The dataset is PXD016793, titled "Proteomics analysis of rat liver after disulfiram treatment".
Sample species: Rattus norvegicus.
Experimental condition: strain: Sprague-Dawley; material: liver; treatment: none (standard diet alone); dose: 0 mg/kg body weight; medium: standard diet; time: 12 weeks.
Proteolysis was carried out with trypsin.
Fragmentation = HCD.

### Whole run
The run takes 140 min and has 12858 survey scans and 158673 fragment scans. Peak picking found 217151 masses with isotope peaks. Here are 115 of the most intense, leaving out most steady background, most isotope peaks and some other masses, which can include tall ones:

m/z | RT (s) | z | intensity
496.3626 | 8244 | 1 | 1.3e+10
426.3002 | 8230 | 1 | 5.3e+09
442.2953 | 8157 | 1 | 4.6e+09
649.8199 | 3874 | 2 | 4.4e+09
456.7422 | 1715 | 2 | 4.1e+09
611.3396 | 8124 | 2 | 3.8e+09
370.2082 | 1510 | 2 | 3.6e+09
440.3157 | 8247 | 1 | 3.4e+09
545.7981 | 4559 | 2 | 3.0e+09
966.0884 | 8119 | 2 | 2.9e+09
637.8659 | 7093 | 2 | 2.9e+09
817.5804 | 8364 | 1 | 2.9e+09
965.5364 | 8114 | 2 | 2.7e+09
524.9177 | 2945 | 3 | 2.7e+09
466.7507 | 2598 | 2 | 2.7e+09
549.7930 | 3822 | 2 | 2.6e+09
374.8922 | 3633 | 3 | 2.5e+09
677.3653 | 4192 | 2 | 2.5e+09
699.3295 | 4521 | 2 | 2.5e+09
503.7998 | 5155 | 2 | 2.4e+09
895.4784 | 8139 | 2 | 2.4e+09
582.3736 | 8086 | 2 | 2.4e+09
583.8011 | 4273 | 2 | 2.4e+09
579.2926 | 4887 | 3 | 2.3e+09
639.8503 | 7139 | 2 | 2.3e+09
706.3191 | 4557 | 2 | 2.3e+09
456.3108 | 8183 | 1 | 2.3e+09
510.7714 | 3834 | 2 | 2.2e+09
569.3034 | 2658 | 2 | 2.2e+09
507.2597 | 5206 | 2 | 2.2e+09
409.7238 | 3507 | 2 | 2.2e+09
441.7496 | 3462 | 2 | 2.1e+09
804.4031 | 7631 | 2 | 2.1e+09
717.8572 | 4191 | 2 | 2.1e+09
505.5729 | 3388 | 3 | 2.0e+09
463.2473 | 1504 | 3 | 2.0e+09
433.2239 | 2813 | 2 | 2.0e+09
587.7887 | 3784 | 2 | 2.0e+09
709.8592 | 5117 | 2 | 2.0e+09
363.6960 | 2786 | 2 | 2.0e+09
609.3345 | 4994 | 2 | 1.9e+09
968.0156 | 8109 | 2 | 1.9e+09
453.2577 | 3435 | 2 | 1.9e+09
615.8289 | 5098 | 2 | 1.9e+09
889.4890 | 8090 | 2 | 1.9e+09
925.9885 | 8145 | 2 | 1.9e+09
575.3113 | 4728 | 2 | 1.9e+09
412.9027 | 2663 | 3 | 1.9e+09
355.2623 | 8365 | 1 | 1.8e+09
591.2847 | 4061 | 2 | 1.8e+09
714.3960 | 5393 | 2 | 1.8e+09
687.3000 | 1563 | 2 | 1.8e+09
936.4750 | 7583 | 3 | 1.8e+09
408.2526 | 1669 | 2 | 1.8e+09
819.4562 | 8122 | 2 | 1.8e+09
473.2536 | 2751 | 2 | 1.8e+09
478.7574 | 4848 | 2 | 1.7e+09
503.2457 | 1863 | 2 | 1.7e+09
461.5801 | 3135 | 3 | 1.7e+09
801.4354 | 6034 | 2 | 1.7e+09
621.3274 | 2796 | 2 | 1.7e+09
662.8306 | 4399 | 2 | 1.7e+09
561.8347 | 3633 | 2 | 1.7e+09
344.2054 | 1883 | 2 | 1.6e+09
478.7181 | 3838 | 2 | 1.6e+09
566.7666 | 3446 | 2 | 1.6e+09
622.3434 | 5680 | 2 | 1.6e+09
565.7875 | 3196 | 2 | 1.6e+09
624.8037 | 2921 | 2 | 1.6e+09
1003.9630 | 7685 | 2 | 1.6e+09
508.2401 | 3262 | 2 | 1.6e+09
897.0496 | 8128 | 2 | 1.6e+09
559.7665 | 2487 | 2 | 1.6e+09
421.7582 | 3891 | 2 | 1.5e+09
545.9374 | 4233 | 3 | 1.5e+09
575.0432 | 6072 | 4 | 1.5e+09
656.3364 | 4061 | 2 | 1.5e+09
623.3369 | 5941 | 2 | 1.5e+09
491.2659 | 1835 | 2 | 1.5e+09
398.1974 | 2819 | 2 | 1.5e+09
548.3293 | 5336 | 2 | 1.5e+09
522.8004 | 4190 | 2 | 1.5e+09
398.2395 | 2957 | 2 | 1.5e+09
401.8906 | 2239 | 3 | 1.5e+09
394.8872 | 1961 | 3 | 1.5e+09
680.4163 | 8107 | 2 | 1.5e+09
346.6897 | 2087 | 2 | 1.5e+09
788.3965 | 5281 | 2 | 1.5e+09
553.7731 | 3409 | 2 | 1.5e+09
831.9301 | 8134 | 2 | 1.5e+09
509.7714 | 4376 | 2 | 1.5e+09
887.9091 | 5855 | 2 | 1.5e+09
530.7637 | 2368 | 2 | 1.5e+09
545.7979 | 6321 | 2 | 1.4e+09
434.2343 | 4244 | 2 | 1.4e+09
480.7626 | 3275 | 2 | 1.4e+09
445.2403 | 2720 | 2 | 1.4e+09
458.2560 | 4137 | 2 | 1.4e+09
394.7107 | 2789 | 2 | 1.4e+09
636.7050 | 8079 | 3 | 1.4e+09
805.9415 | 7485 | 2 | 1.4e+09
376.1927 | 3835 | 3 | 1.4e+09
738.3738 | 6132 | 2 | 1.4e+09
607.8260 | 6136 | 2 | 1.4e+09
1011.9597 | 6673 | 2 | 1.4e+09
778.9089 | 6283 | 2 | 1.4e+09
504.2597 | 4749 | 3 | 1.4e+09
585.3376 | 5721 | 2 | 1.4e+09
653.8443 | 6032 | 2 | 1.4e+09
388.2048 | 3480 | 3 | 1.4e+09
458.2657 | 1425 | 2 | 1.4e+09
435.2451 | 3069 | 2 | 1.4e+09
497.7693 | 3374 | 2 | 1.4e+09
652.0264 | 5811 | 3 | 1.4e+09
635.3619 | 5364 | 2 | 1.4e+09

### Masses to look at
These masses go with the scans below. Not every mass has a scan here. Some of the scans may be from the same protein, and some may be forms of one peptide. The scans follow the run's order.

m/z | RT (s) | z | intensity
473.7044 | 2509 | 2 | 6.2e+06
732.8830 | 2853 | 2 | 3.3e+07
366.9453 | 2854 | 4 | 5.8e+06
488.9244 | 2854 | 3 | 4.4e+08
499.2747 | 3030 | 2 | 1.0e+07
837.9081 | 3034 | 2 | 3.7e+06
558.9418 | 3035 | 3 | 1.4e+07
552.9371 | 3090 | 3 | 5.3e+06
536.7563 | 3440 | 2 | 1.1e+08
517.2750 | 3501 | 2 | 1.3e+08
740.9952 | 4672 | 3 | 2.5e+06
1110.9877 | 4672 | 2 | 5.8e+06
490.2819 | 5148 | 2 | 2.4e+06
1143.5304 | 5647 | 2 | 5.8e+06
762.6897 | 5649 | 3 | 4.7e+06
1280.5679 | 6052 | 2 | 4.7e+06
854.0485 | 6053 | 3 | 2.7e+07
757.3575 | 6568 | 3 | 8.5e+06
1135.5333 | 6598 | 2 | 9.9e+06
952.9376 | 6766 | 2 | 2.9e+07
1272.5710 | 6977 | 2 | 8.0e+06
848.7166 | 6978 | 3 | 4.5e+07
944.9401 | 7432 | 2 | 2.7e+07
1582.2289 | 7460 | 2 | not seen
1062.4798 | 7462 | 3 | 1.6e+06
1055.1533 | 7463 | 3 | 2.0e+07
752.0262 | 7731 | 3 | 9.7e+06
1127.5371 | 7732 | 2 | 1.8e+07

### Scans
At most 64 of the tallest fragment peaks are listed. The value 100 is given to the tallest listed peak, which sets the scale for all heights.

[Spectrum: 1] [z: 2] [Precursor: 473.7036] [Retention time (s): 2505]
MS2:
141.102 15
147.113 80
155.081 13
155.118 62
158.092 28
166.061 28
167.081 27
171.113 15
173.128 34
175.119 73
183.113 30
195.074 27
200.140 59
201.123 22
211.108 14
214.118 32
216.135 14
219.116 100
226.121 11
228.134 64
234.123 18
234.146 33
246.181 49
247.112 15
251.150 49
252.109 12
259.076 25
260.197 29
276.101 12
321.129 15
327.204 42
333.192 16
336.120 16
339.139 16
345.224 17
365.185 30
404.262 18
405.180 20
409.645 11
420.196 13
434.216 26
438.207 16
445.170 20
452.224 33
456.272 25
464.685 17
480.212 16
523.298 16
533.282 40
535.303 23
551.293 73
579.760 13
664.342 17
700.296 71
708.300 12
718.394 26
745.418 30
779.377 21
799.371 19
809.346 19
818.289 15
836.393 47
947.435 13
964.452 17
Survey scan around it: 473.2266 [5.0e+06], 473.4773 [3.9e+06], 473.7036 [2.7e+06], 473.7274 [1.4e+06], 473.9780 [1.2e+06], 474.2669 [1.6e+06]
Interpreted peaks:
- a2, 219.116
- y1, 147.113
- y6, 700.296
- y2, 234.146
- b2-CH4SO, 183.113
- y3, 365.185
- y7, 799.371
- int GYD, 336.120
- y4, 480.212
- b2, 247.112
- y2-H2O, 216.135
Best match: M(ox)VGYDMSK (very strong)
Source protein: Sterol carrier protein 2 (Scp2, P11915)

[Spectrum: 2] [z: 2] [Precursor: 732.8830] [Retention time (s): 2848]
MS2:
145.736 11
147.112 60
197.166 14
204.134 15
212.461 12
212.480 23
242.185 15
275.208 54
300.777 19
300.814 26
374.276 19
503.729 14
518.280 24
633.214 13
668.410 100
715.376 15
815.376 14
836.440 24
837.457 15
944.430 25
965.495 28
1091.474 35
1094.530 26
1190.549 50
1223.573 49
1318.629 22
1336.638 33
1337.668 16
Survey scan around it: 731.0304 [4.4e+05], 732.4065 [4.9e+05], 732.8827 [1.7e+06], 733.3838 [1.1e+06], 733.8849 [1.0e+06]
Interpreted peaks:
- y1, 147.112
- y2, 275.208
- b10, 1190.549
- y10, 1223.573
- b9, 1091.474
- y11, 1336.638
- y8, 965.495
- y9, 1094.530
- b8, 944.430
- y7, 836.440
- b11, 1318.629
- y3, 374.276
- b2, 242.185
- b7, 815.376
Best match: KLEEEGEEFVKK (very strong)
Source protein: Sterol carrier protein 2 (Scp2, P11915)

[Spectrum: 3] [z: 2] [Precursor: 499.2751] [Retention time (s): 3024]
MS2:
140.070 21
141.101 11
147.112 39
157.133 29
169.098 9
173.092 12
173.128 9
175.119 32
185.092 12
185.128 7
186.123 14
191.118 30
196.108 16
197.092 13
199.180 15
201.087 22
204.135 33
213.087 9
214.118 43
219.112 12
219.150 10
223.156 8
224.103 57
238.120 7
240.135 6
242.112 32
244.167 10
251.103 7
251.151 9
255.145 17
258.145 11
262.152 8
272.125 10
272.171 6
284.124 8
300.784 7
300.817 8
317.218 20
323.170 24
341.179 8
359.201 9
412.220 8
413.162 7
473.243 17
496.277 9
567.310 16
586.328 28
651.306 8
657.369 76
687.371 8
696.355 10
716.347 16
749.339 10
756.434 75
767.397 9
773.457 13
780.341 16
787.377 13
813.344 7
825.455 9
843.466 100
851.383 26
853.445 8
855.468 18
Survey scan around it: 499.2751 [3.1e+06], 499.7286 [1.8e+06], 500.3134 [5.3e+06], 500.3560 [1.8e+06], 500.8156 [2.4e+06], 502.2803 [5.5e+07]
Interpreted peaks:
- y8, 843.466
- y6, 657.369
- y7, 756.434
- b2-H2O, 224.103
- a2, 214.118
- b2, 242.112
- y1, 175.119
- int AL-CO, 157.133
- y5, 586.328
- b3-H2O, 323.170
- y2-NH3, 255.145
- y4, 473.243
- int SP, 185.092
- int SVA, 258.145
- y3, 359.201
- y8-H2O, 825.455
- b4, 412.220
- b3, 341.179
- int AL, 185.128
- y2, 272.171
- int SVA-H2O, 240.135
Best match: (cam)-PSVALNSPR (strong)
Source protein: Sterol carrier protein 2 (Scp2, P11915)

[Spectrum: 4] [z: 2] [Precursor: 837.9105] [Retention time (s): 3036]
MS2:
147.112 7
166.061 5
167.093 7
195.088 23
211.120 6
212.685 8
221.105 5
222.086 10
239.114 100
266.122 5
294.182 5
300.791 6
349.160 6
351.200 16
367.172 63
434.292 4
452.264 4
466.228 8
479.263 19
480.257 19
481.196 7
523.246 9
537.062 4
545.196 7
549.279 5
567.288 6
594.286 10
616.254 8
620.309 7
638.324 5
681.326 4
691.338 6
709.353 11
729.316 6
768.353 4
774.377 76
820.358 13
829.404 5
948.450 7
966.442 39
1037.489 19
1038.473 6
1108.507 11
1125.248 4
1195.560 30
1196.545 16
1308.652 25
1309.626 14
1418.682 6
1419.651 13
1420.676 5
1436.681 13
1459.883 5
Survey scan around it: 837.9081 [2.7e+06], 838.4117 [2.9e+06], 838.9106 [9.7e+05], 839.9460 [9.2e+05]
Interpreted peaks:
- b2, 239.114
- b3, 367.172
- y10, 966.442
- y13, 1195.560
- y14, 1308.652
- y11, 1037.489
- b4, 480.257
- y3, 351.200
- y15-NH3, 1419.651
- y15, 1436.681
- y12, 1108.507
- b7, 709.353
- y6, 594.286
- y5, 523.246
- y4, 466.228
- b6-H2O, 620.309
- y1, 147.112
- y10-H2O, 948.450
- b3-H2O, 349.160
- y15-H2O, 1418.682
- b5, 567.288
- b7-H2O, 691.338
- a2, 211.120
- y2, 294.182
- b6, 638.324
- b5-H2O, 549.279
- int HQ, 266.122
- p-NH3++, 829.404
- b2-H2O, 221.105
- y8, 768.353
- a4, 452.264
- y7, 681.326
Best match: THQISAAPTSSAGDGFK (very strong)
Source protein: Sterol carrier protein 2 (Scp2, P11915)

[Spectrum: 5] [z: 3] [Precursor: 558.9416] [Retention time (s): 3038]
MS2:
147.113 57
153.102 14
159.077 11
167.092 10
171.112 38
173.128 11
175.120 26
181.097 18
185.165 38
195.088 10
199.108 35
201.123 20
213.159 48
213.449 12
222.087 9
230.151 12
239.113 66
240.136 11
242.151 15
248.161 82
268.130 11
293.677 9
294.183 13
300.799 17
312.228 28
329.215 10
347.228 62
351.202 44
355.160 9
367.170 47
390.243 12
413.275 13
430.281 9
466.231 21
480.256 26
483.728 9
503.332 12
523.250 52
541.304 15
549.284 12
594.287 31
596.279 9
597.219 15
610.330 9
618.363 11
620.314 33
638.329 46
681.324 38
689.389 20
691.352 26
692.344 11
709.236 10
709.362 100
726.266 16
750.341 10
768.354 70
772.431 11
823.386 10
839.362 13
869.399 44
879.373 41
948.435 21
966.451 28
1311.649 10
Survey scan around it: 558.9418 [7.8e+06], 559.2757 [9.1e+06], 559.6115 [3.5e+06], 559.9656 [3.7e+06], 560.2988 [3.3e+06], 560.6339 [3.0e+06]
Same neutral mass as scan 4, at another charge and at about the same time. Recurring here: that scan's y2, y3, y4, y5, y6, y7, y8 and y10.
Interpreted peaks:
- b7, 709.362
- y8, 768.354
- b2, 239.113
- y1, 147.113
- y5, 523.250
- b3, 367.170
- b6, 638.329
- y3, 351.202
- y9, 869.399
- y7, 681.324
- int PT-CO, 171.112
- int PT, 199.108
- b6-H2O, 620.314
- y6, 594.287
- y10, 966.451
- b7-H2O, 691.352
- b4, 480.256
- y10-H2O, 948.435
- y4, 466.231
- int IS, 201.123
- int PT-H2O, 181.097
- int QI, 242.151
- y2, 294.183
- int AAP, 240.136
- int IS-CO, 173.128
- int SA, 159.077
- y8-H2O, 750.341
- y10++, 483.728
- a6, 610.330
Best match: THQISAAPTSSAGDGFK (very strong)
Source protein: Sterol carrier protein 2 (Scp2, P11915)

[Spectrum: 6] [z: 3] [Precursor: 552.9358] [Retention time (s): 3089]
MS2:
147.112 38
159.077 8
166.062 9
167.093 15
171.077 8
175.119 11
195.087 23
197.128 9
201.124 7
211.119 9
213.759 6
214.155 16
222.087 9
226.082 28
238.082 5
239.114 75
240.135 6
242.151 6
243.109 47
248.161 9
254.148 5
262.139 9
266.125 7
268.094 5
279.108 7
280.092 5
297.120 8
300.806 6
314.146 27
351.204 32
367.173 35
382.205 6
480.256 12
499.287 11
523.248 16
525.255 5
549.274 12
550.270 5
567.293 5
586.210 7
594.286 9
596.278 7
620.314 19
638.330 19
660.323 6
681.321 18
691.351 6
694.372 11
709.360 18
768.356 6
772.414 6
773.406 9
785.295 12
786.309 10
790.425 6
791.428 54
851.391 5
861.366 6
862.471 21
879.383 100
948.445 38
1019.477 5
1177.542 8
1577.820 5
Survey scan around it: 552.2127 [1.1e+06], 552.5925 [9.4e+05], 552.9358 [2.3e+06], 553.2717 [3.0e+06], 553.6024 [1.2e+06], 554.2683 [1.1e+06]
Against scan 5, this peptide measures about 18.02 Da lighter. Shared peaks include scan 5's b6, b7, y1, y3, y5, y6, y7 and y8. Shifted by that mass: that scan's y9 to 851.391, y10 to 948.445.
Interpreted peaks:
- b2, 239.114
- y1, 147.112
- y10, 948.445
- b3, 367.173
- y3, 351.204
- b6-H2O, 620.314
- b6, 638.330
- y7, 681.321
- b7, 709.360
- y5, 523.248
- int QI-CO, 214.155
- b5-H2O, 549.274
- b4, 480.256
- a2, 211.119
- y6, 594.286
- int SA, 159.077
- y13, 1177.542
- int T(-h2o)S, 171.077
- int HQ, 266.125
- int IS, 201.124
- b7-H2O, 691.351
- int QI, 242.151
- int AAP, 240.135
- y8, 768.356
- y9, 851.391
- b5-NH3, 550.270
- b5, 567.293
- y11, 1019.477
Best match: THQISAAPT(-h2o)SSAGDGFK (strong)
Source protein: Sterol carrier protein 2 (Scp2, P11915)

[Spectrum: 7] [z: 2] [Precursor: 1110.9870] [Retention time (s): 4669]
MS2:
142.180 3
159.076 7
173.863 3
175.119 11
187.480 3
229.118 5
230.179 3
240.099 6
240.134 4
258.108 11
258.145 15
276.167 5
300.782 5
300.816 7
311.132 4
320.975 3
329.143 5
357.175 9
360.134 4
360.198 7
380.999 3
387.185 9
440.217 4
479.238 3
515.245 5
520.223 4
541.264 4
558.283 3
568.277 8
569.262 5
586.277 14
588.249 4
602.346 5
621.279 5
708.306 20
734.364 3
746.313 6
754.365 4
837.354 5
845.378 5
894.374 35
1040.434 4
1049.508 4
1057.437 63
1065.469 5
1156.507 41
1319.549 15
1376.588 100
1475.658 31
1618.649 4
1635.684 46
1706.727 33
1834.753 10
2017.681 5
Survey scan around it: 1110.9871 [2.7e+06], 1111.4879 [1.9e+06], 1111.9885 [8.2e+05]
Interpreted peaks:
- y12, 1376.588
- y9, 1057.437
- y14, 1635.684
- y10, 1156.507
- y8, 894.374
- y15, 1706.727
- y13, 1475.658
- y6, 708.306
- y11, 1319.549
- b3, 258.145
- b6, 586.277
- y1, 175.119
- int EQ, 258.108
- b4, 387.185
- int VEQ, 357.175
- b6-H2O, 568.277
- b2, 159.076
- y3, 360.198
- b7, 746.313
- int EQ-H2O, 240.099
- b10, 1065.469
- b6-NH3, 569.262
- y7, 837.354
- b5, 515.245
- y5, 621.279
- b8, 845.378
- int VE, 229.118
- int EQA, 329.143
- int QAC(cam), 360.134
- y14-NH3, 1618.649
- int EQA-H2O, 311.132
- b3-H2O, 240.134
- y4, 520.223
- a6, 558.283
Best match: SAVEQAC(cam)VGYVYGESTC(cam)GQR (very strong)
Source protein: Sterol carrier protein 2 (Scp2, P11915)

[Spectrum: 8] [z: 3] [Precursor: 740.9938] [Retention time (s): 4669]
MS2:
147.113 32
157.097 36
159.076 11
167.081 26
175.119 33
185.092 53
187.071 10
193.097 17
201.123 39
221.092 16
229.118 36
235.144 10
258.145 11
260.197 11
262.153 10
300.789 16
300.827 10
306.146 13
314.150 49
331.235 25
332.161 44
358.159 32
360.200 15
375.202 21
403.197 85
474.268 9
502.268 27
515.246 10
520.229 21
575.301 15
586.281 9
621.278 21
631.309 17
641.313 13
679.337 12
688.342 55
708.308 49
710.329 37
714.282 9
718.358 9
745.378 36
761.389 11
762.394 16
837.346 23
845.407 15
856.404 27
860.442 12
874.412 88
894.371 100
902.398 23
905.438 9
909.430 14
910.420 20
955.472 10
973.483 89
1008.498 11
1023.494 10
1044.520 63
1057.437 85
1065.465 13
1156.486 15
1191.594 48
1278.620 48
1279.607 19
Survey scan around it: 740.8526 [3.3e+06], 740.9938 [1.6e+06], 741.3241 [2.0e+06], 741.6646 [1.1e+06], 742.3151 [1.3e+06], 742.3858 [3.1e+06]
The same neutral mass as scan 7, at another charge and at about the same time. Recurring here: that scan's y1, y3, y4, y5, y6, y7, y8 and y9.
Interpreted peaks:
- y8, 894.371
- a9, 874.412
- y9, 1057.437
- y6, 708.308
- y1, 175.119
- y7, 837.346
- b9, 902.398
- y4, 520.229
- y5, 621.278
- y3, 360.200
- b10, 1065.465
- b2, 159.076
- b3, 258.145
- b5, 515.246
- b6, 586.281
Best match: SAVEQAC(cam)VGYVYGESTC(cam)GQR (very strong)
Source protein: Sterol carrier protein 2 (Scp2, P11915)

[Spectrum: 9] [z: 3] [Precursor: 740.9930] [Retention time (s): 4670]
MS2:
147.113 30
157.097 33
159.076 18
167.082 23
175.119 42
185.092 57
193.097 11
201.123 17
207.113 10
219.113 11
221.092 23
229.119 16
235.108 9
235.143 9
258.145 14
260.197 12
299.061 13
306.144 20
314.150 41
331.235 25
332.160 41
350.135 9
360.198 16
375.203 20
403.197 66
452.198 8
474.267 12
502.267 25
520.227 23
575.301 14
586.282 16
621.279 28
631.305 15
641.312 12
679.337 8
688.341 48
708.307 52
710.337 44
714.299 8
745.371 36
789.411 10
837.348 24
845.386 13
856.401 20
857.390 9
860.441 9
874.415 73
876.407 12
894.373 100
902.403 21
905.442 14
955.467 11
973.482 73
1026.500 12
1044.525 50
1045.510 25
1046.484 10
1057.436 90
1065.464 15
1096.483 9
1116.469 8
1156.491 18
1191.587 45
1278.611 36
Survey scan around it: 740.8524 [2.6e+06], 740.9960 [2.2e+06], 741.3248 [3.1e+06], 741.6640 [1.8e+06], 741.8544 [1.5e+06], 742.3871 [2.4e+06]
The same neutral mass as scan 7, in a different charge state and at about the same time. Recurring here: that scan's y3, y4, y5, y6, y7, y8, y9 and y10.
Interpreted peaks:
- y8, 894.373
- y9, 1057.436
- y6, 708.307
- y1, 175.119
- y5, 621.279
- y7, 837.348
- y4, 520.227
- b9, 902.403
- b2, 159.076
- y10, 1156.491
- b6, 586.282
- y3, 360.198
- b10, 1065.464
- b3, 258.145
- b8, 845.386
- int YGE, 350.135
Best match: SAVEQAC(cam)VGYVYGESTC(cam)GQR (very strong)
Source protein: Sterol carrier protein 2 (Scp2, P11915)

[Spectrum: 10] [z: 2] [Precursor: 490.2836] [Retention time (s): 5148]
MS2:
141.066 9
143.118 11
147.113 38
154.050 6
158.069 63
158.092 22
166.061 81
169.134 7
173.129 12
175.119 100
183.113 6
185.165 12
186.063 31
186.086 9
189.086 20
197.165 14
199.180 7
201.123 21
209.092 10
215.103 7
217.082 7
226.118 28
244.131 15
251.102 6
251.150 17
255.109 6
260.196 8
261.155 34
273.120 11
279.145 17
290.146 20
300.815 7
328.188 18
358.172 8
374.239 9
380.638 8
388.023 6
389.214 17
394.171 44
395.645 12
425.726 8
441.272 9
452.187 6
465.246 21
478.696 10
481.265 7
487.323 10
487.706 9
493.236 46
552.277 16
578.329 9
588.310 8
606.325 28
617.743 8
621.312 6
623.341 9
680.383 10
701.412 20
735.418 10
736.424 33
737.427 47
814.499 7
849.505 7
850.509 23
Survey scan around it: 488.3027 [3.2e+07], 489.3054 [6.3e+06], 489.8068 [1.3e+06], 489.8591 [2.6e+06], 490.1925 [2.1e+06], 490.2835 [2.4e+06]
Interpreted peaks:
- b1, 166.061
- b4, 493.236
- b3, 394.171
- y1, 147.113
- y2, 261.155
- b5, 606.325
- a4, 465.246
- y6, 701.412
- int IDV, 328.188
- b2, 279.145
- a2, 251.150
- y2-NH3, 244.131
- y4, 487.323
- a5, 578.329
- int IDVL, 441.272
- y3, 374.239
- b5-H2O, 588.310
- y7, 814.499
Best match: (fo)-HIDVLINK (strong)
Source protein: Sterol carrier protein 2 (Scp2, P11915)

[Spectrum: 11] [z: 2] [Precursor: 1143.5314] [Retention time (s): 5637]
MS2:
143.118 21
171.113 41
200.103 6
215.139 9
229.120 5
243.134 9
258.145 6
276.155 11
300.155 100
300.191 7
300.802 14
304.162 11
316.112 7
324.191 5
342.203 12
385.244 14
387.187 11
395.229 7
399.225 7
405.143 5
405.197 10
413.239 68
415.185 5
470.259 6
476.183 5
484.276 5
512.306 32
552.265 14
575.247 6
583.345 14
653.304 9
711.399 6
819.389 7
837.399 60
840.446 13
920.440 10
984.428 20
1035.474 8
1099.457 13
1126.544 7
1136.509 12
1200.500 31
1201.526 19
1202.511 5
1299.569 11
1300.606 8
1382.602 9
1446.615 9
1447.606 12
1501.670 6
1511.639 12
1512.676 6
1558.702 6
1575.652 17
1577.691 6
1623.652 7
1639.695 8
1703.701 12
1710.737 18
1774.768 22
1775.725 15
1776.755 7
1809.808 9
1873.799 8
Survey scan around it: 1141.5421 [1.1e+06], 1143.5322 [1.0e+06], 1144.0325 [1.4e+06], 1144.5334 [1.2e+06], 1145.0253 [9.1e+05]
Interpreted peaks:
- b3, 300.155
- b4, 413.239
- y7, 837.399
- b2, 171.113
- b5, 512.306
- y10, 1200.500
- y15, 1774.768
- a2, 143.118
- y8, 984.428
- y13, 1575.652
- b6, 583.345
- y4, 552.265
- a4, 385.244
- y9, 1099.457
- b8, 840.446
- y12 M+1, 1447.606
- y10-CH4SO, 1136.509
- int VEI, 342.203
- y14, 1703.701
- y3-H2O, 387.187
- y11, 1299.569
- y2, 276.155
- y8-CH4SO, 920.440
- y3, 405.197
- int EI-CO, 215.139
- int EI, 243.134
- y16-CH4SO, 1809.808
- y5, 653.304
- y12, 1446.615
- y16, 1873.799
- b4-H2O, 395.229
- y7-H2O, 819.389
- y2-H2O, 258.145
- int AQ, 200.103
- b7, 711.399
- int QEM(ox), 405.143
- int AQEM(ox), 476.183
- int VEI-H2O, 324.191
Best match: AVEIVAQEM(ox)VTDM(ox)PSTFEEK (very strong)
Source protein: Sterol carrier protein 2 (Scp2, P11915)

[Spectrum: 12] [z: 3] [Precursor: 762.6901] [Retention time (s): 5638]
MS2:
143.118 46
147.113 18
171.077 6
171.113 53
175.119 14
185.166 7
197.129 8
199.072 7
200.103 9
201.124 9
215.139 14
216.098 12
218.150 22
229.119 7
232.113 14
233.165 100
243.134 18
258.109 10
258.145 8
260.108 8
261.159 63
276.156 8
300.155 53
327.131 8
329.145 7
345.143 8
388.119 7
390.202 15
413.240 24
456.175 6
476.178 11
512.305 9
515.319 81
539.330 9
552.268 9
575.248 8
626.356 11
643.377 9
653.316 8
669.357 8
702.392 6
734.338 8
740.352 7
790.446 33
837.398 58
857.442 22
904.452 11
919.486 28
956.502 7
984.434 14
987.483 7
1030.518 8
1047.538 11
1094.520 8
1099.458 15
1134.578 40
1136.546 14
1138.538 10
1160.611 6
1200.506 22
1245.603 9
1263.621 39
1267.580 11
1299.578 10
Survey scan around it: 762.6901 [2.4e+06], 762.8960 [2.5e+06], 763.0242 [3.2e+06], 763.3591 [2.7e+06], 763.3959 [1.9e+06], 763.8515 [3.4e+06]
The same neutral mass as scan 11, in a different charge state and at about the same time. Recurring here: that scan's y2, y4, y5, y7, y8, y9, y10 and y11.
Interpreted peaks:
- y7, 837.398
- b2, 171.113
- b3, 300.155
- a2, 143.118
- b4, 413.240
- y10, 1200.506
- y1, 147.113
- y9, 1099.458
- y8, 984.434
- int AQEM(ox), 476.178
- y11, 1299.578
- b5, 512.305
- y4, 552.268
- y2, 276.156
- y5, 653.316
- y2-H2O, 258.145
- b9, 987.483
- y6, 740.352
- int AQE, 329.145
Best match: AVEIVAQEM(ox)VTDM(ox)PSTFEEK (very strong)
Source protein: Sterol carrier protein 2 (Scp2, P11915)
Likely co-fragmented peptide: FLESQEFQPSIAK [z=2] - y2 218.150, b2 261.159, b3 390.202, y5 515.319, y6 643.377, b6 734.338, y7 790.446, y8 919.486, y10 1134.578, y11 1263.621

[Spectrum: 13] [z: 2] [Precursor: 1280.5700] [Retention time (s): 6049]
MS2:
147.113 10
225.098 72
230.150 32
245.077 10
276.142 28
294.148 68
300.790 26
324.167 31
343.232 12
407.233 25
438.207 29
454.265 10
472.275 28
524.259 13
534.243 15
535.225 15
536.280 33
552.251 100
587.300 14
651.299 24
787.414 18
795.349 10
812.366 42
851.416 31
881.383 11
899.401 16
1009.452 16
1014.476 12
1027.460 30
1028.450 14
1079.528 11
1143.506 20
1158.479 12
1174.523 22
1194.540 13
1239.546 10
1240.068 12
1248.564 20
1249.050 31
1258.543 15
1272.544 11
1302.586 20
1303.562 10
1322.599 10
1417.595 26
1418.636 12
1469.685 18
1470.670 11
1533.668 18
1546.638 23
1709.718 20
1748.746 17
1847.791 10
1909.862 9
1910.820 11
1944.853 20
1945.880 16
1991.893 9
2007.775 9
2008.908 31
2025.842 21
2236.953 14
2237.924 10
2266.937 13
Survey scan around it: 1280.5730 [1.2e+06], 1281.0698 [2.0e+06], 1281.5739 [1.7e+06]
Interpreted peaks:
- b5, 552.251
- b2, 225.098
- y2, 294.148
- b7, 812.366
- y4, 536.280
- y2-CH4SO, 230.150
- y7, 851.416
- b3, 324.167
- y16, 2008.908
- b9, 1027.460
- b4, 438.207
- y4-CH4SO, 472.275
- b12, 1417.595
- y3, 407.233
- y5, 651.299
- b13, 1546.638
- b10, 1174.523
- b14, 1709.718
- b11, 1302.586
- y9, 1143.506
- p-CH4SO++, 1248.564
- y12-CH4SO, 1469.685
- y7-CH4SO, 787.414
- y12, 1533.668
- y14, 1748.746
- b8, 899.401
- b9-H2O, 1009.452
- b5-NH3, 535.225
- y10, 1258.543
- b5-H2O, 534.243
- y5-CH4SO, 587.300
- y18, 2236.953
- a5, 524.259
- y8, 1014.476
- y3-CH4SO, 343.232
- b8-H2O, 881.383
- y9-CH4SO, 1079.528
- y1, 147.113
- y11-CH4SO, 1322.599
- int DE, 245.077
- b7-NH3, 795.349
- b16, 1909.862
- y16-NH3, 1991.893
Best match: HSVNNPYSQFQDEYSLDEIM(ox)K (very strong)
Source protein: Sterol carrier protein 2 (Scp2, P11915)

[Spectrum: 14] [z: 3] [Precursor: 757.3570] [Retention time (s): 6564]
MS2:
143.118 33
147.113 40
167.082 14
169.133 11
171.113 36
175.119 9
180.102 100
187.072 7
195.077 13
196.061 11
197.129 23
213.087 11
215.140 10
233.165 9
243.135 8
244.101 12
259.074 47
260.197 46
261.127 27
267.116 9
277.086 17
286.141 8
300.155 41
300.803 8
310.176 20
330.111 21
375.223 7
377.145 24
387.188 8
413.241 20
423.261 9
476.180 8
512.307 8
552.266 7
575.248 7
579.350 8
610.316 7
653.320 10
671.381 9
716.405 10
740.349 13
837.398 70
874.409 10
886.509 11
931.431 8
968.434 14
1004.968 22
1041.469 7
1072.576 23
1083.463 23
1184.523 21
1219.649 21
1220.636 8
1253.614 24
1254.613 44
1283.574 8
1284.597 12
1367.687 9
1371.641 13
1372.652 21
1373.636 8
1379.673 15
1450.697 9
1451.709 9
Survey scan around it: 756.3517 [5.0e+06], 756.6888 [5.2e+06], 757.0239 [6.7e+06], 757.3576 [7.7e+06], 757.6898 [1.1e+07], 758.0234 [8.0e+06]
Relative to scan 11, this peptide measures about 16.00 Da lighter. Shared peaks include that scan's b2, b3, b4, b5, y4, y5 and y7. Shifted by that mass: that scan's y8 to 968.434, y9 to 1083.463, y10 to 1184.523, y11 to 1283.574.
Interpreted peaks:
- y7, 837.398
- b3, 300.155
- y1, 147.113
- b2, 171.113
- a2, 143.118
- y9, 1083.463
- y10, 1184.523
- b4, 413.241
- y8, 968.434
- y6, 740.349
- b12-H2O, 1284.597
- y5, 653.320
- int AQEM(ox), 476.180
- y11, 1283.574
- b5, 512.307
- y3-H2O, 387.188
- int PST, 286.141
- y18-H2O++, 1041.469
- y4, 552.266
Best match: AVEIVAQEM(ox)VTDMPSTFEEK (very strong)
Source protein: Sterol carrier protein 2 (Scp2, P11915)

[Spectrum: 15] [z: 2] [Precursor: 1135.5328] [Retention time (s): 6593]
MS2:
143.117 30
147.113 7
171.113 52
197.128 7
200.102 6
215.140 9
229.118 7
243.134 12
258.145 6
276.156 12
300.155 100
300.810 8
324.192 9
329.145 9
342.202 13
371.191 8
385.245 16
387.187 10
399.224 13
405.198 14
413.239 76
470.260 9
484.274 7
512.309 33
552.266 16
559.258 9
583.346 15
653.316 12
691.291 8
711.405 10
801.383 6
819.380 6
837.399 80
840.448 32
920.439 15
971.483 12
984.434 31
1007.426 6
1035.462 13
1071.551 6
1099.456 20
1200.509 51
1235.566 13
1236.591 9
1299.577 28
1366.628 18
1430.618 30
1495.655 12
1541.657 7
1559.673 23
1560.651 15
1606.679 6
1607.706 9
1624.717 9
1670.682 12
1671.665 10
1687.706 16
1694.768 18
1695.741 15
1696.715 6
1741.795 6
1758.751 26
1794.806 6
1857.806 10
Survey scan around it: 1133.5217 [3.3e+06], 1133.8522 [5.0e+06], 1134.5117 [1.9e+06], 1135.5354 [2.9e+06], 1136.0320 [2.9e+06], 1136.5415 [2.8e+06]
The same neutral mass as scan 14, at another charge and at about the same time. A modification may sit on another residue here, which would move the fragments between the two sites. Recurring here: that scan's b2, b3, b4, b5, y1, y4, y5 and y7.
Interpreted peaks:
- b3, 300.155
- y7, 837.399
- b4, 413.239
- b2, 171.113
- y10, 1200.509
- b5, 512.309
- b8, 840.448
- y8, 984.434
- y12, 1430.618
- a2, 143.117
- y11, 1299.577
- y15, 1758.751
- y13, 1559.673
- y9, 1099.456
- y12-CH4SO, 1366.628
- y15-CH4SO, 1694.768
- y14, 1687.706
- a4, 385.245
- y4, 552.266
- b6, 583.346
- y8-CH4SO, 920.439
- y3, 405.198
- int VEI, 342.202
- y9-CH4SO, 1035.462
- y14-NH3, 1670.682
- y5, 653.316
- int EI, 243.134
- y13-CH4SO, 1495.655
- b9, 971.483
- y2, 276.156
- b7, 711.405
- y3-H2O, 387.187
- y16, 1857.806
- int EI-CO, 215.140
- int AQE, 329.145
- int VEI-H2O, 324.192
- int PSTFEE, 691.291
- y1, 147.113
- int VE, 229.118
- y13-H2O, 1541.657
- y7-H2O, 819.380
- int AQ, 200.102
- y2-H2O, 258.145
Best match: AVEIVAQEMVTDM(ox)PSTFEEK (very strong)
Source protein: Sterol carrier protein 2 (Scp2, P11915)

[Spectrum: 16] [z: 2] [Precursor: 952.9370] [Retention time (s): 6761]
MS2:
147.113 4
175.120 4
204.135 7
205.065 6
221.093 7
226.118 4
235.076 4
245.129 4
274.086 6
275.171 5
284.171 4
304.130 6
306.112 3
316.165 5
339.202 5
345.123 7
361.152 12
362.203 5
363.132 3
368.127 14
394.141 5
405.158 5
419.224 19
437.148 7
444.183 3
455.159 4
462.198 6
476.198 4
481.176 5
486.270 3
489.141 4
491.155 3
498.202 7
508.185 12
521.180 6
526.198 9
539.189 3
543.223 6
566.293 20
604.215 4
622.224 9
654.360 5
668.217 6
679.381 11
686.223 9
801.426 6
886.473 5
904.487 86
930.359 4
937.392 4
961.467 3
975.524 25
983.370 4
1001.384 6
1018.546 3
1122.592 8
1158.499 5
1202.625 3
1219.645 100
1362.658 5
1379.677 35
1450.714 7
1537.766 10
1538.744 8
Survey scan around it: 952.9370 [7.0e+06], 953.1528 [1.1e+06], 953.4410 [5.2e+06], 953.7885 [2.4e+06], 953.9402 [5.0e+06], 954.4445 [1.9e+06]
Interpreted peaks:
- y12, 1219.645
- y9, 904.487
- y13, 1379.677
- y10, 975.524
- y6, 566.293
- y5, 419.224
- b3, 368.127
- b5-H2O, 508.185
- y7, 679.381
- b6, 686.223
- b6-CH4SO, 622.224
- b5, 526.198
- y11, 1122.592
- b4-H2O, 437.148
- y2, 204.135
- a5, 498.202
- y14, 1450.714
- b2, 221.093
- b5-CH4SO, 462.198
- b6-H2O, 668.217
- b3-CH4SO, 304.130
- int GM(ox), 205.065
- b9, 1001.384
- int PFAPQL, 654.360
- int C(cam)PF, 405.158
- y4, 362.203
- y9-H2O, 886.473
- y3, 275.171
- y13-NH3, 1362.658
- int PFA, 316.165
- int PQL, 339.202
- int M(ox)S, 235.076
- int AC(cam)PF, 476.198
- y1, 147.113
- b4, 455.159
- int PQ, 226.118
- b9-CH4SO, 937.392
- int PF, 245.129
- b9-H2O, 983.370
- int PQLF, 486.270
- int M(ox)SA, 306.112
- int GM(ox)SA, 363.132
- y12-NH3, 1202.625
Best match: YGM(ox)SAC(cam)PFAPQLFGSAGK (very strong)
Source protein: Sterol carrier protein 2 (Scp2, P11915)

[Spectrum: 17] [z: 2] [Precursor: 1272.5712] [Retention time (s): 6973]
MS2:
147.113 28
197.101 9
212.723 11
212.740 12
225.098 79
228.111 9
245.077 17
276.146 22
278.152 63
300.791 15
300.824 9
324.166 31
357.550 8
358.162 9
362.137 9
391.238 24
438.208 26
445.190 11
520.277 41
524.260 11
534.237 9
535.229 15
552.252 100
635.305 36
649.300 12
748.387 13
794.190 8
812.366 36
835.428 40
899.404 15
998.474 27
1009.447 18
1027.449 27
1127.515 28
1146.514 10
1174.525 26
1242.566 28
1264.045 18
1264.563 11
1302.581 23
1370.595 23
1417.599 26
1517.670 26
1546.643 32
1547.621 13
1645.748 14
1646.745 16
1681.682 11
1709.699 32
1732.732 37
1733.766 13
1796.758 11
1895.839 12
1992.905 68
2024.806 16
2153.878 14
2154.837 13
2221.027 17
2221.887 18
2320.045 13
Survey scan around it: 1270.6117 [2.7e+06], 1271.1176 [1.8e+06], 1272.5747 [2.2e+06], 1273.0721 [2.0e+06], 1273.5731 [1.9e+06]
Compared with scan 13, the neutral mass is about 16.00 Da lighter. The peaks in common include that scan's b8, b9, b10, b11, b12, b13, b14 and y1. Shifted by that mass: scan 13's y2 to 278.152, y3 to 391.238, y4 to 520.277, y5 to 635.305, y7 to 835.428.
Interpreted peaks:
- b5, 552.252
- b2, 225.098
- y16, 1992.905
- y2, 278.152
- y4, 520.277
- y7, 835.428
- y5, 635.305
- b7, 812.366
- b13, 1546.643
- b14, 1709.699
- b3, 324.166
- y9, 1127.515
- y10, 1242.566
- y1, 147.113
- y8, 998.474
- b9, 1027.449
- b12, 1417.599
- b4, 438.208
- y12, 1517.670
- b10, 1174.525
- y3, 391.238
- y11, 1370.595
- b11, 1302.581
- p-NH3++, 1264.045
- b9-H2O, 1009.447
- int DE, 245.077
- y13 M+1, 1646.745
- b5-NH3, 535.229
- b8, 899.404
- b18, 2153.878
- y13, 1645.748
- y6, 748.387
- y19, 2320.045
- b6, 649.300
- y15, 1895.839
- b15, 1796.758
- a5, 524.260
- int SLDE, 445.190
- b5-H2O, 534.237
- a2, 197.101
- int LDE, 358.162
Best match: HSVNNPYSQFQDEYSLDEIMK (very strong)
Source protein: Sterol carrier protein 2 (Scp2, P11915)

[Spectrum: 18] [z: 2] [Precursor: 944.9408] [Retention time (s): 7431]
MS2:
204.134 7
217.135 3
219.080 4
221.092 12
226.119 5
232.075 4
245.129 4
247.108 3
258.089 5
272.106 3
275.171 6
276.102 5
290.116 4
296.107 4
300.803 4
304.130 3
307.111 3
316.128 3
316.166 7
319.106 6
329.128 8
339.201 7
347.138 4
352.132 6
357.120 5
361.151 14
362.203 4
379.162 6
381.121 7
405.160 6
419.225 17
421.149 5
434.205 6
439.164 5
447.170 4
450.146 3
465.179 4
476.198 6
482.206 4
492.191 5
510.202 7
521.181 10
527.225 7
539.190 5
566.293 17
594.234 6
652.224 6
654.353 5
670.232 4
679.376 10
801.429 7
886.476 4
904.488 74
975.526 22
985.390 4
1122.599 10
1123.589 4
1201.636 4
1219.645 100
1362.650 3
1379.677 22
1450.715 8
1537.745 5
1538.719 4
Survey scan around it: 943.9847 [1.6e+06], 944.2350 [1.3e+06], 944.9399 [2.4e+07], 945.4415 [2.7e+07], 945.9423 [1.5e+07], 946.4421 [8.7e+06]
Compared with scan 16, the neutral mass is about 15.99 Da lighter. The peaks in common include scan 16's y6, y7, y9, y10, y11, y12, y13 and y14. Shifted by that mass: scan 16's b3 to 352.132, b4 to 439.164, b5 to 510.202, b6 to 670.232, b9 to 985.390.
Interpreted peaks:
- y12, 1219.645
- y9, 904.488
- y10, 975.526
- y13, 1379.677
- y6, 566.293
- y5, 419.225
- b2, 221.092
- y7, 679.376
- y11, 1122.599
- y14, 1450.715
- int AC(cam)P, 329.128
- b5, 510.202
- y2, 204.134
- int PQL, 339.201
- int PFA, 316.166
- int C(cam)PF, 405.160
- int AC(cam)PF, 476.198
- b3, 352.132
- b6-H2O, 652.224
- int SAC(cam), 319.106
- y3, 275.171
- b4-H2O, 421.149
- b5-H2O, 492.191
- int PQ, 226.119
- y15, 1537.745
- b4, 439.164
- int C(cam)P, 258.089
- int GMS, 276.102
- y4, 362.203
- b9, 985.390
- a5, 482.206
- int PF, 245.129
- int MS, 219.080
- y9-H2O, 886.476
- int MSA, 290.116
- int GMSA, 347.138
- y12-H2O, 1201.636
- b6, 670.232
- int AC(cam), 232.075
- y13-NH3, 1362.650
- int PF-CO, 217.135
- int MSA-H2O, 272.106
- int MSAC(cam), 450.146
Best match: YGMSAC(cam)PFAPQLFGSAGK (very strong)
Source protein: Sterol carrier protein 2 (Scp2, P11915)

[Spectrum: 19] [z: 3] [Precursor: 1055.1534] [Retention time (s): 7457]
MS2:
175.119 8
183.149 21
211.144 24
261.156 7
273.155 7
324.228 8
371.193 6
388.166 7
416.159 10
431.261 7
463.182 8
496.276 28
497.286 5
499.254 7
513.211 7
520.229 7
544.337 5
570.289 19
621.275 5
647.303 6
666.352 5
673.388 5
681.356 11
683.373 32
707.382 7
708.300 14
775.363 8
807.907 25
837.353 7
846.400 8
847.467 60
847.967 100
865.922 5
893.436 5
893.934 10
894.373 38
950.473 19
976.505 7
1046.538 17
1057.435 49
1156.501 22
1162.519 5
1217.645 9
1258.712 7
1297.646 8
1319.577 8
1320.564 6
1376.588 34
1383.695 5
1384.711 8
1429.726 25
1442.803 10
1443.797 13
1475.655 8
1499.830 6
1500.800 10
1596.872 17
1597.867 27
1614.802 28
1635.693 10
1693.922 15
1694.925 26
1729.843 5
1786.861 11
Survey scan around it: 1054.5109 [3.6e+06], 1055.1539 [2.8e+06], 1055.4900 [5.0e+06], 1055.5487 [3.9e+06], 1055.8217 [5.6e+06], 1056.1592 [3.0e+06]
Against scan 8, the neutral mass is about 942.48 Da heavier. Recurring here: that scan's y1, y4, y5, y6, y7, y8 and y9.
Interpreted peaks:
- y9, 1057.435
- y8, 894.373
- y12, 1376.588
- b7, 683.373
- y10, 1156.501
- b6, 570.289
- y6, 708.300
- y14, 1635.693
- y11, 1319.577
- y1, 175.119
- y13, 1475.655
- y7, 837.353
- int AC(cam)VG, 388.166
- y4, 520.229
- b4, 371.193
- int PYSAVE, 647.303
- b7-NH3, 666.352
- y5, 621.275
Best match: ALADAQIPYSAVEQAC(cam)VGYVYGESTC(cam)GQR (very strong)
Source protein: a variant or close relative of Sterol carrier protein 2 (Scp2, P11915)
Likely co-fragmented peptide: TGPC(cam)PPGPSPEVIIYQQLR [z=2] - b4 416.159, b5 513.211, y5 707.382, y10 1258.712, y12 1442.803, y13 1499.830, y14 1596.872, y15 1693.922

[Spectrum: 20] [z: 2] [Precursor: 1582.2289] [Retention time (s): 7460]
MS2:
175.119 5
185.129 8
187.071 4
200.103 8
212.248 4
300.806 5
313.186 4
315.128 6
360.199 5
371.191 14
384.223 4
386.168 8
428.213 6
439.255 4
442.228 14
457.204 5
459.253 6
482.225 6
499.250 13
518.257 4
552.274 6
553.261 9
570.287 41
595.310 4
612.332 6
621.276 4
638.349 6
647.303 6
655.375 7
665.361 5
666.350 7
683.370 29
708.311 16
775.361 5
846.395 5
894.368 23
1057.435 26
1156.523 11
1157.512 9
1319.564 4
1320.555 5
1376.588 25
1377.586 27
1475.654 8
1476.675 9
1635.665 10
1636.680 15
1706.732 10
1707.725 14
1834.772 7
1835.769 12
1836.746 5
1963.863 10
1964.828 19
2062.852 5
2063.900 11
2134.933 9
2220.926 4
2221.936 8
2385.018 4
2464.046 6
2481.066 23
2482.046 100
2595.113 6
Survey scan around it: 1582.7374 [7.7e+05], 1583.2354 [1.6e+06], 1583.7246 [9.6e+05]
The same neutral mass as scan 19, at another charge and at about the same time. Recurring here: scan 19's y6, y8, y9, y10, y11, y12, y13 and y14.
Interpreted peaks:
- b6, 570.287
- b7, 683.370
- y12 M+1, 1377.586
- y9, 1057.435
- y12, 1376.588
- y8, 894.368
- y22, 2481.066
- y6, 708.311
- y14 M+1, 1636.680
- b5, 442.228
- b4, 371.191
- y15 M+1, 1707.725
- y16 M+1, 1835.769
- y10, 1156.523
- y15, 1706.732
- y14, 1635.665
- b6-NH3, 553.261
- b2, 185.129
- y13, 1475.654
- y20 M+1, 2221.936
- int AQ, 200.103
- int ADAQ, 386.168
- a7, 655.375
- y16, 1834.772
- b7-NH3, 666.350
- int DAQI, 428.213
- y22-NH3, 2464.046
- int DAQ, 315.128
- b6-H2O, 552.274
- int PYSAVE, 647.303
- y1, 175.119
- b7-H2O, 665.361
- y3, 360.199
- y5, 621.276
- y11, 1319.564
- int AQI, 313.186
- y20, 2220.926
- int AD, 187.071
- int PYSAV, 518.257
Best match: ALADAQIPYSAVEQAC(cam)VGYVYGESTC(cam)GQR (very strong)
Source protein: a variant or close relative of Sterol carrier protein 2 (Scp2, P11915)

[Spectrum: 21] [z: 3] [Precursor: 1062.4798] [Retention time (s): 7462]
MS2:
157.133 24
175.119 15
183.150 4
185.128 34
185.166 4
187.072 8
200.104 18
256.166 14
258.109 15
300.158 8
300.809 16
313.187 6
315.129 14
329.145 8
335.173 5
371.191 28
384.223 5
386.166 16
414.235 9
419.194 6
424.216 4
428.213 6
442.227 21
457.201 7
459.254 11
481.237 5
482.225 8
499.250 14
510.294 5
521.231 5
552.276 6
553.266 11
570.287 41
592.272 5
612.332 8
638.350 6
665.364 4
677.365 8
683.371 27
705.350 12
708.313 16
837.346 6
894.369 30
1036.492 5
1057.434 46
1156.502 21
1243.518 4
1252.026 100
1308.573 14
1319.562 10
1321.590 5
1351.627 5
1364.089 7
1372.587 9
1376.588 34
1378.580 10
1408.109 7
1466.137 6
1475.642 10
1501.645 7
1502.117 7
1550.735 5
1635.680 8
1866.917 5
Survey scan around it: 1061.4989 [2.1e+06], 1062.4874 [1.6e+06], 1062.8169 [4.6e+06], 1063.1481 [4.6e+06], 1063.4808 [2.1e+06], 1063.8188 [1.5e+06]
Against scan 20, the neutral mass is about 21.97 Da heavier. Shared peaks include that scan's y6, y8, y9, y10, y11, y12, y13 and y14.
Interpreted peaks:
- y22++, 1252.026
- y9, 1057.434
- b6, 570.287
- b2, 185.128
- y12, 1376.588
- y8, 894.369
- b4, 371.191
- b7, 683.371
- a2, 157.133
- b5, 442.227
- y10, 1156.502
- int AQ, 200.104
- y6, 708.313
- int ADAQ, 386.166
- int ADA, 258.109
- y1, 175.119
- y23++, 1308.573
- b3, 256.166
- int DAQ, 315.129
- b6-NH3, 553.266
- y11, 1319.562
- y13, 1475.642
- a5, 414.235
- y24++, 1372.587
- int AD, 187.072
- y14, 1635.680
- y24-NH3++, 1364.089
- y25++, 1408.109
- int DAQI, 428.213
- b6-H2O, 552.276
- int AQI, 313.187
- y7, 837.346
- b13, 1351.627
- b15, 1550.735
- b5-H2O, 424.216
- y22-NH3++, 1243.518
- b7-H2O, 665.364
Best match: ALADAQIPYSAVEQAC(cam)VGYVYGESTC(cam)GQR with a sodium ion in place of a proton (+21.982 Da) (unlocalised) (strong)
Source protein: a variant or close relative of Sterol carrier protein 2 (Scp2, P11915)

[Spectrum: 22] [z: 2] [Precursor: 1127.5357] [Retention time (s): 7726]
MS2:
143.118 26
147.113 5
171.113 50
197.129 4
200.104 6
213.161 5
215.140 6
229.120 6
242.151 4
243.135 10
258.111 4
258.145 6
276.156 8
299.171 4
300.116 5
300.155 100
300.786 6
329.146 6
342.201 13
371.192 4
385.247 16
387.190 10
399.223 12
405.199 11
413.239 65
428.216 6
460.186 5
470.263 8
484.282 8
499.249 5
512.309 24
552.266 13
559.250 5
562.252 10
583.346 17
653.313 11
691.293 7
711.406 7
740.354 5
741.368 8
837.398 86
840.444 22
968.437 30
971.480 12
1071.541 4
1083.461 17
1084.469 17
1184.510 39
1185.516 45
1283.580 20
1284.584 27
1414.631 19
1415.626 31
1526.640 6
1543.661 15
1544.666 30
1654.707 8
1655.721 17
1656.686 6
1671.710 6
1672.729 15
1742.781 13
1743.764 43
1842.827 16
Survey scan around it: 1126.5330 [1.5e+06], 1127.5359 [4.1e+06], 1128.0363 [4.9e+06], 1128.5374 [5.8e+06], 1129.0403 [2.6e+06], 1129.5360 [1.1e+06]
Compared with scan 14, this peptide measures about 15.99 Da lighter. Recurring here: that scan's y4, y5, y6, y7, y8, y9, y10 and y11.
Interpreted peaks:
- b3, 300.155
- y7, 837.398
- b4, 413.239
- b2, 171.113
- y10 M+1, 1185.516
- y10, 1184.510
- y12 M+1, 1415.626
- y8, 968.437
- y11 M+1, 1284.584
- a2, 143.118
- b5, 512.309
- b8, 840.444
- y11, 1283.580
- y12, 1414.631
- b6, 583.346
- y9 M+1, 1084.469
- y9, 1083.461
- a4, 385.247
- y13, 1543.661
- y4, 552.266
- int VEI, 342.201
- y15, 1742.781
- b9, 971.480
- y5, 653.313
- y3, 405.199
- int PSTFE, 562.252
- int EI, 243.135
- y3-H2O, 387.190
- y14-NH3, 1654.707
- y2, 276.156
- int PSTFEE, 691.293
- b7, 711.406
- int EI-CO, 215.140
- y13-NH3, 1526.640
- int AQ, 200.104
- int AQE, 329.146
- int VAQE, 428.216
- y2-H2O, 258.145
- int VE, 229.120
- y14, 1671.710
- y6, 740.354
- y1, 147.113
- int AQEM, 460.186
- int IV, 213.161
- int VAQ, 299.171
Best match: AVEIVAQEMVTDMPSTFEEK (very strong)
Source protein: Sterol carrier protein 2 (Scp2, P11915)

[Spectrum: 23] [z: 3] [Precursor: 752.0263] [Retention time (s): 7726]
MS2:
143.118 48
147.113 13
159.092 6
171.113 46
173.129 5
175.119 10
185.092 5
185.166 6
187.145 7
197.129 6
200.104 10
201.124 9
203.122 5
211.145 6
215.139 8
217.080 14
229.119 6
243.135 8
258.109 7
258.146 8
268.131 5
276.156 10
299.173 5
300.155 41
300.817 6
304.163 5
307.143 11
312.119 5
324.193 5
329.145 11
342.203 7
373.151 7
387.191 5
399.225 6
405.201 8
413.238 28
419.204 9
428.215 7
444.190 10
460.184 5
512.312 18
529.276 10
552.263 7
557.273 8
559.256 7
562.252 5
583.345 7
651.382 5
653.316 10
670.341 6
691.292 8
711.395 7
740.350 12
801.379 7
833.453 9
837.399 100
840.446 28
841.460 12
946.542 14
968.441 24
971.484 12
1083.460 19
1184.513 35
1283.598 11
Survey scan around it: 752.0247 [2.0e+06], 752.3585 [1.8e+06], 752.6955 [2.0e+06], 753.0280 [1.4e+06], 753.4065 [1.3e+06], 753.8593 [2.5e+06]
The same neutral mass as scan 22, at another charge and at about the same time. Recurring here: that scan's y4, y5, y6, y7, y8, y9, y10 and y11.
Interpreted peaks:
- y7, 837.399
- a2, 143.118
- b2, 171.113
- b3, 300.155
- y10, 1184.513
- b8, 840.446
- b4, 413.238
- y8, 968.441
- y9, 1083.460
- b5, 512.312
- int TD, 217.080
- y1, 147.113
- y6, 740.350
- b9, 971.484
- int AQE, 329.145
- y11, 1283.598
- y2, 276.156
- int AQ, 200.104
- y5, 653.316
- int VT, 201.124
- y7++, 419.204
- y2-H2O, 258.146
- y3, 405.201
- int PSTFEE, 691.292
- int EI-CO, 215.139
- int EI, 243.135
- int VEI, 342.203
- int VAQE, 428.215
- b7, 711.395
- b6, 583.345
- y4, 552.263
- int QE, 258.109
- int VE, 229.119
- y3-H2O, 387.191
- int PSTFE, 562.252
- int AQEM, 460.184
- int VEI-H2O, 324.193
- int VAQ, 299.173
- int PS, 185.092
- int VT-CO, 173.129
Best match: AVEIVAQEMVTDMPSTFEEK (very strong)
Source protein: Sterol carrier protein 2 (Scp2, P11915)

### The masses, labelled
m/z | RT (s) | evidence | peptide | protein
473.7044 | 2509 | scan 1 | M(ox)VGYDMSK | Scp2
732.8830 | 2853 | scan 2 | KLEEEGEEFVKK | Scp2
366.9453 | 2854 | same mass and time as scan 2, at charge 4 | KLEEEGEEFVKK | Scp2
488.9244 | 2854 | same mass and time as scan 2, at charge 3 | KLEEEGEEFVKK | Scp2
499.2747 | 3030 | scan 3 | (cam)-PSVALNSPR | Scp2
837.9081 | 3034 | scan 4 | THQISAAPTSSAGDGFK | Scp2
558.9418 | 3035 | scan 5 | THQISAAPTSSAGDGFK | Scp2
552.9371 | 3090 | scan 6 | THQISAAPT(-h2o)SSAGDGFK | Scp2
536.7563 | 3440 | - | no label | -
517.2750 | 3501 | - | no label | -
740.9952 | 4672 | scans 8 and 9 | SAVEQAC(cam)VGYVYGESTC(cam)GQR | Scp2
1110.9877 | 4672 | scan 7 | SAVEQAC(cam)VGYVYGESTC(cam)GQR | Scp2
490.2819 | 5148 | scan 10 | (fo)-HIDVLINK | Scp2
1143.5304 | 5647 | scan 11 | AVEIVAQEM(ox)VTDM(ox)PSTFEEK | Scp2
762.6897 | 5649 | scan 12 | AVEIVAQEM(ox)VTDM(ox)PSTFEEK | Scp2
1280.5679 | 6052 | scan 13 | HSVNNPYSQFQDEYSLDEIM(ox)K | Scp2
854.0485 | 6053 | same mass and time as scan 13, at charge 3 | HSVNNPYSQFQDEYSLDEIM(ox)K | Scp2
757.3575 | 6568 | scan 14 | AVEIVAQEM(ox)VTDMPSTFEEK | Scp2
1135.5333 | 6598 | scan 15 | AVEIVAQEMVTDM(ox)PSTFEEK | Scp2
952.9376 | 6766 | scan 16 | YGM(ox)SAC(cam)PFAPQLFGSAGK | Scp2
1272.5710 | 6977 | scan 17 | HSVNNPYSQFQDEYSLDEIMK | Scp2
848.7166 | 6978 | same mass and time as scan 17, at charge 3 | HSVNNPYSQFQDEYSLDEIMK | Scp2
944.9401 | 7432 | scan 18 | YGMSAC(cam)PFAPQLFGSAGK | Scp2
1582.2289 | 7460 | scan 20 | ALADAQIPYSAVEQAC(cam)VGYVYGESTC(cam)GQR | a variant or close relative of Scp2
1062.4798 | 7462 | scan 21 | ALADAQIPYSAVEQAC(cam)VGYVYGESTC(cam)GQR plus a sodium ion in place of a proton (+21.982 Da), site not determined | a variant or close relative of Scp2
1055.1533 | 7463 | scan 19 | ALADAQIPYSAVEQAC(cam)VGYVYGESTC(cam)GQR | a variant or close relative of Scp2
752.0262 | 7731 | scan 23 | AVEIVAQEMVTDMPSTFEEK | Scp2
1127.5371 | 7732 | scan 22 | AVEIVAQEMVTDMPSTFEEK | Scp2

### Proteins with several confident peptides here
- Scans 1, 2, 3, 4, 5, 6, 7, 8, 9, 10, 11, 12, 13, 14, 15, 16, 17, 18, 19, 20, 21, 22 and 23: 10 peptides of Sterol carrier protein 2 (Scp2, P11915) or of its close relatives.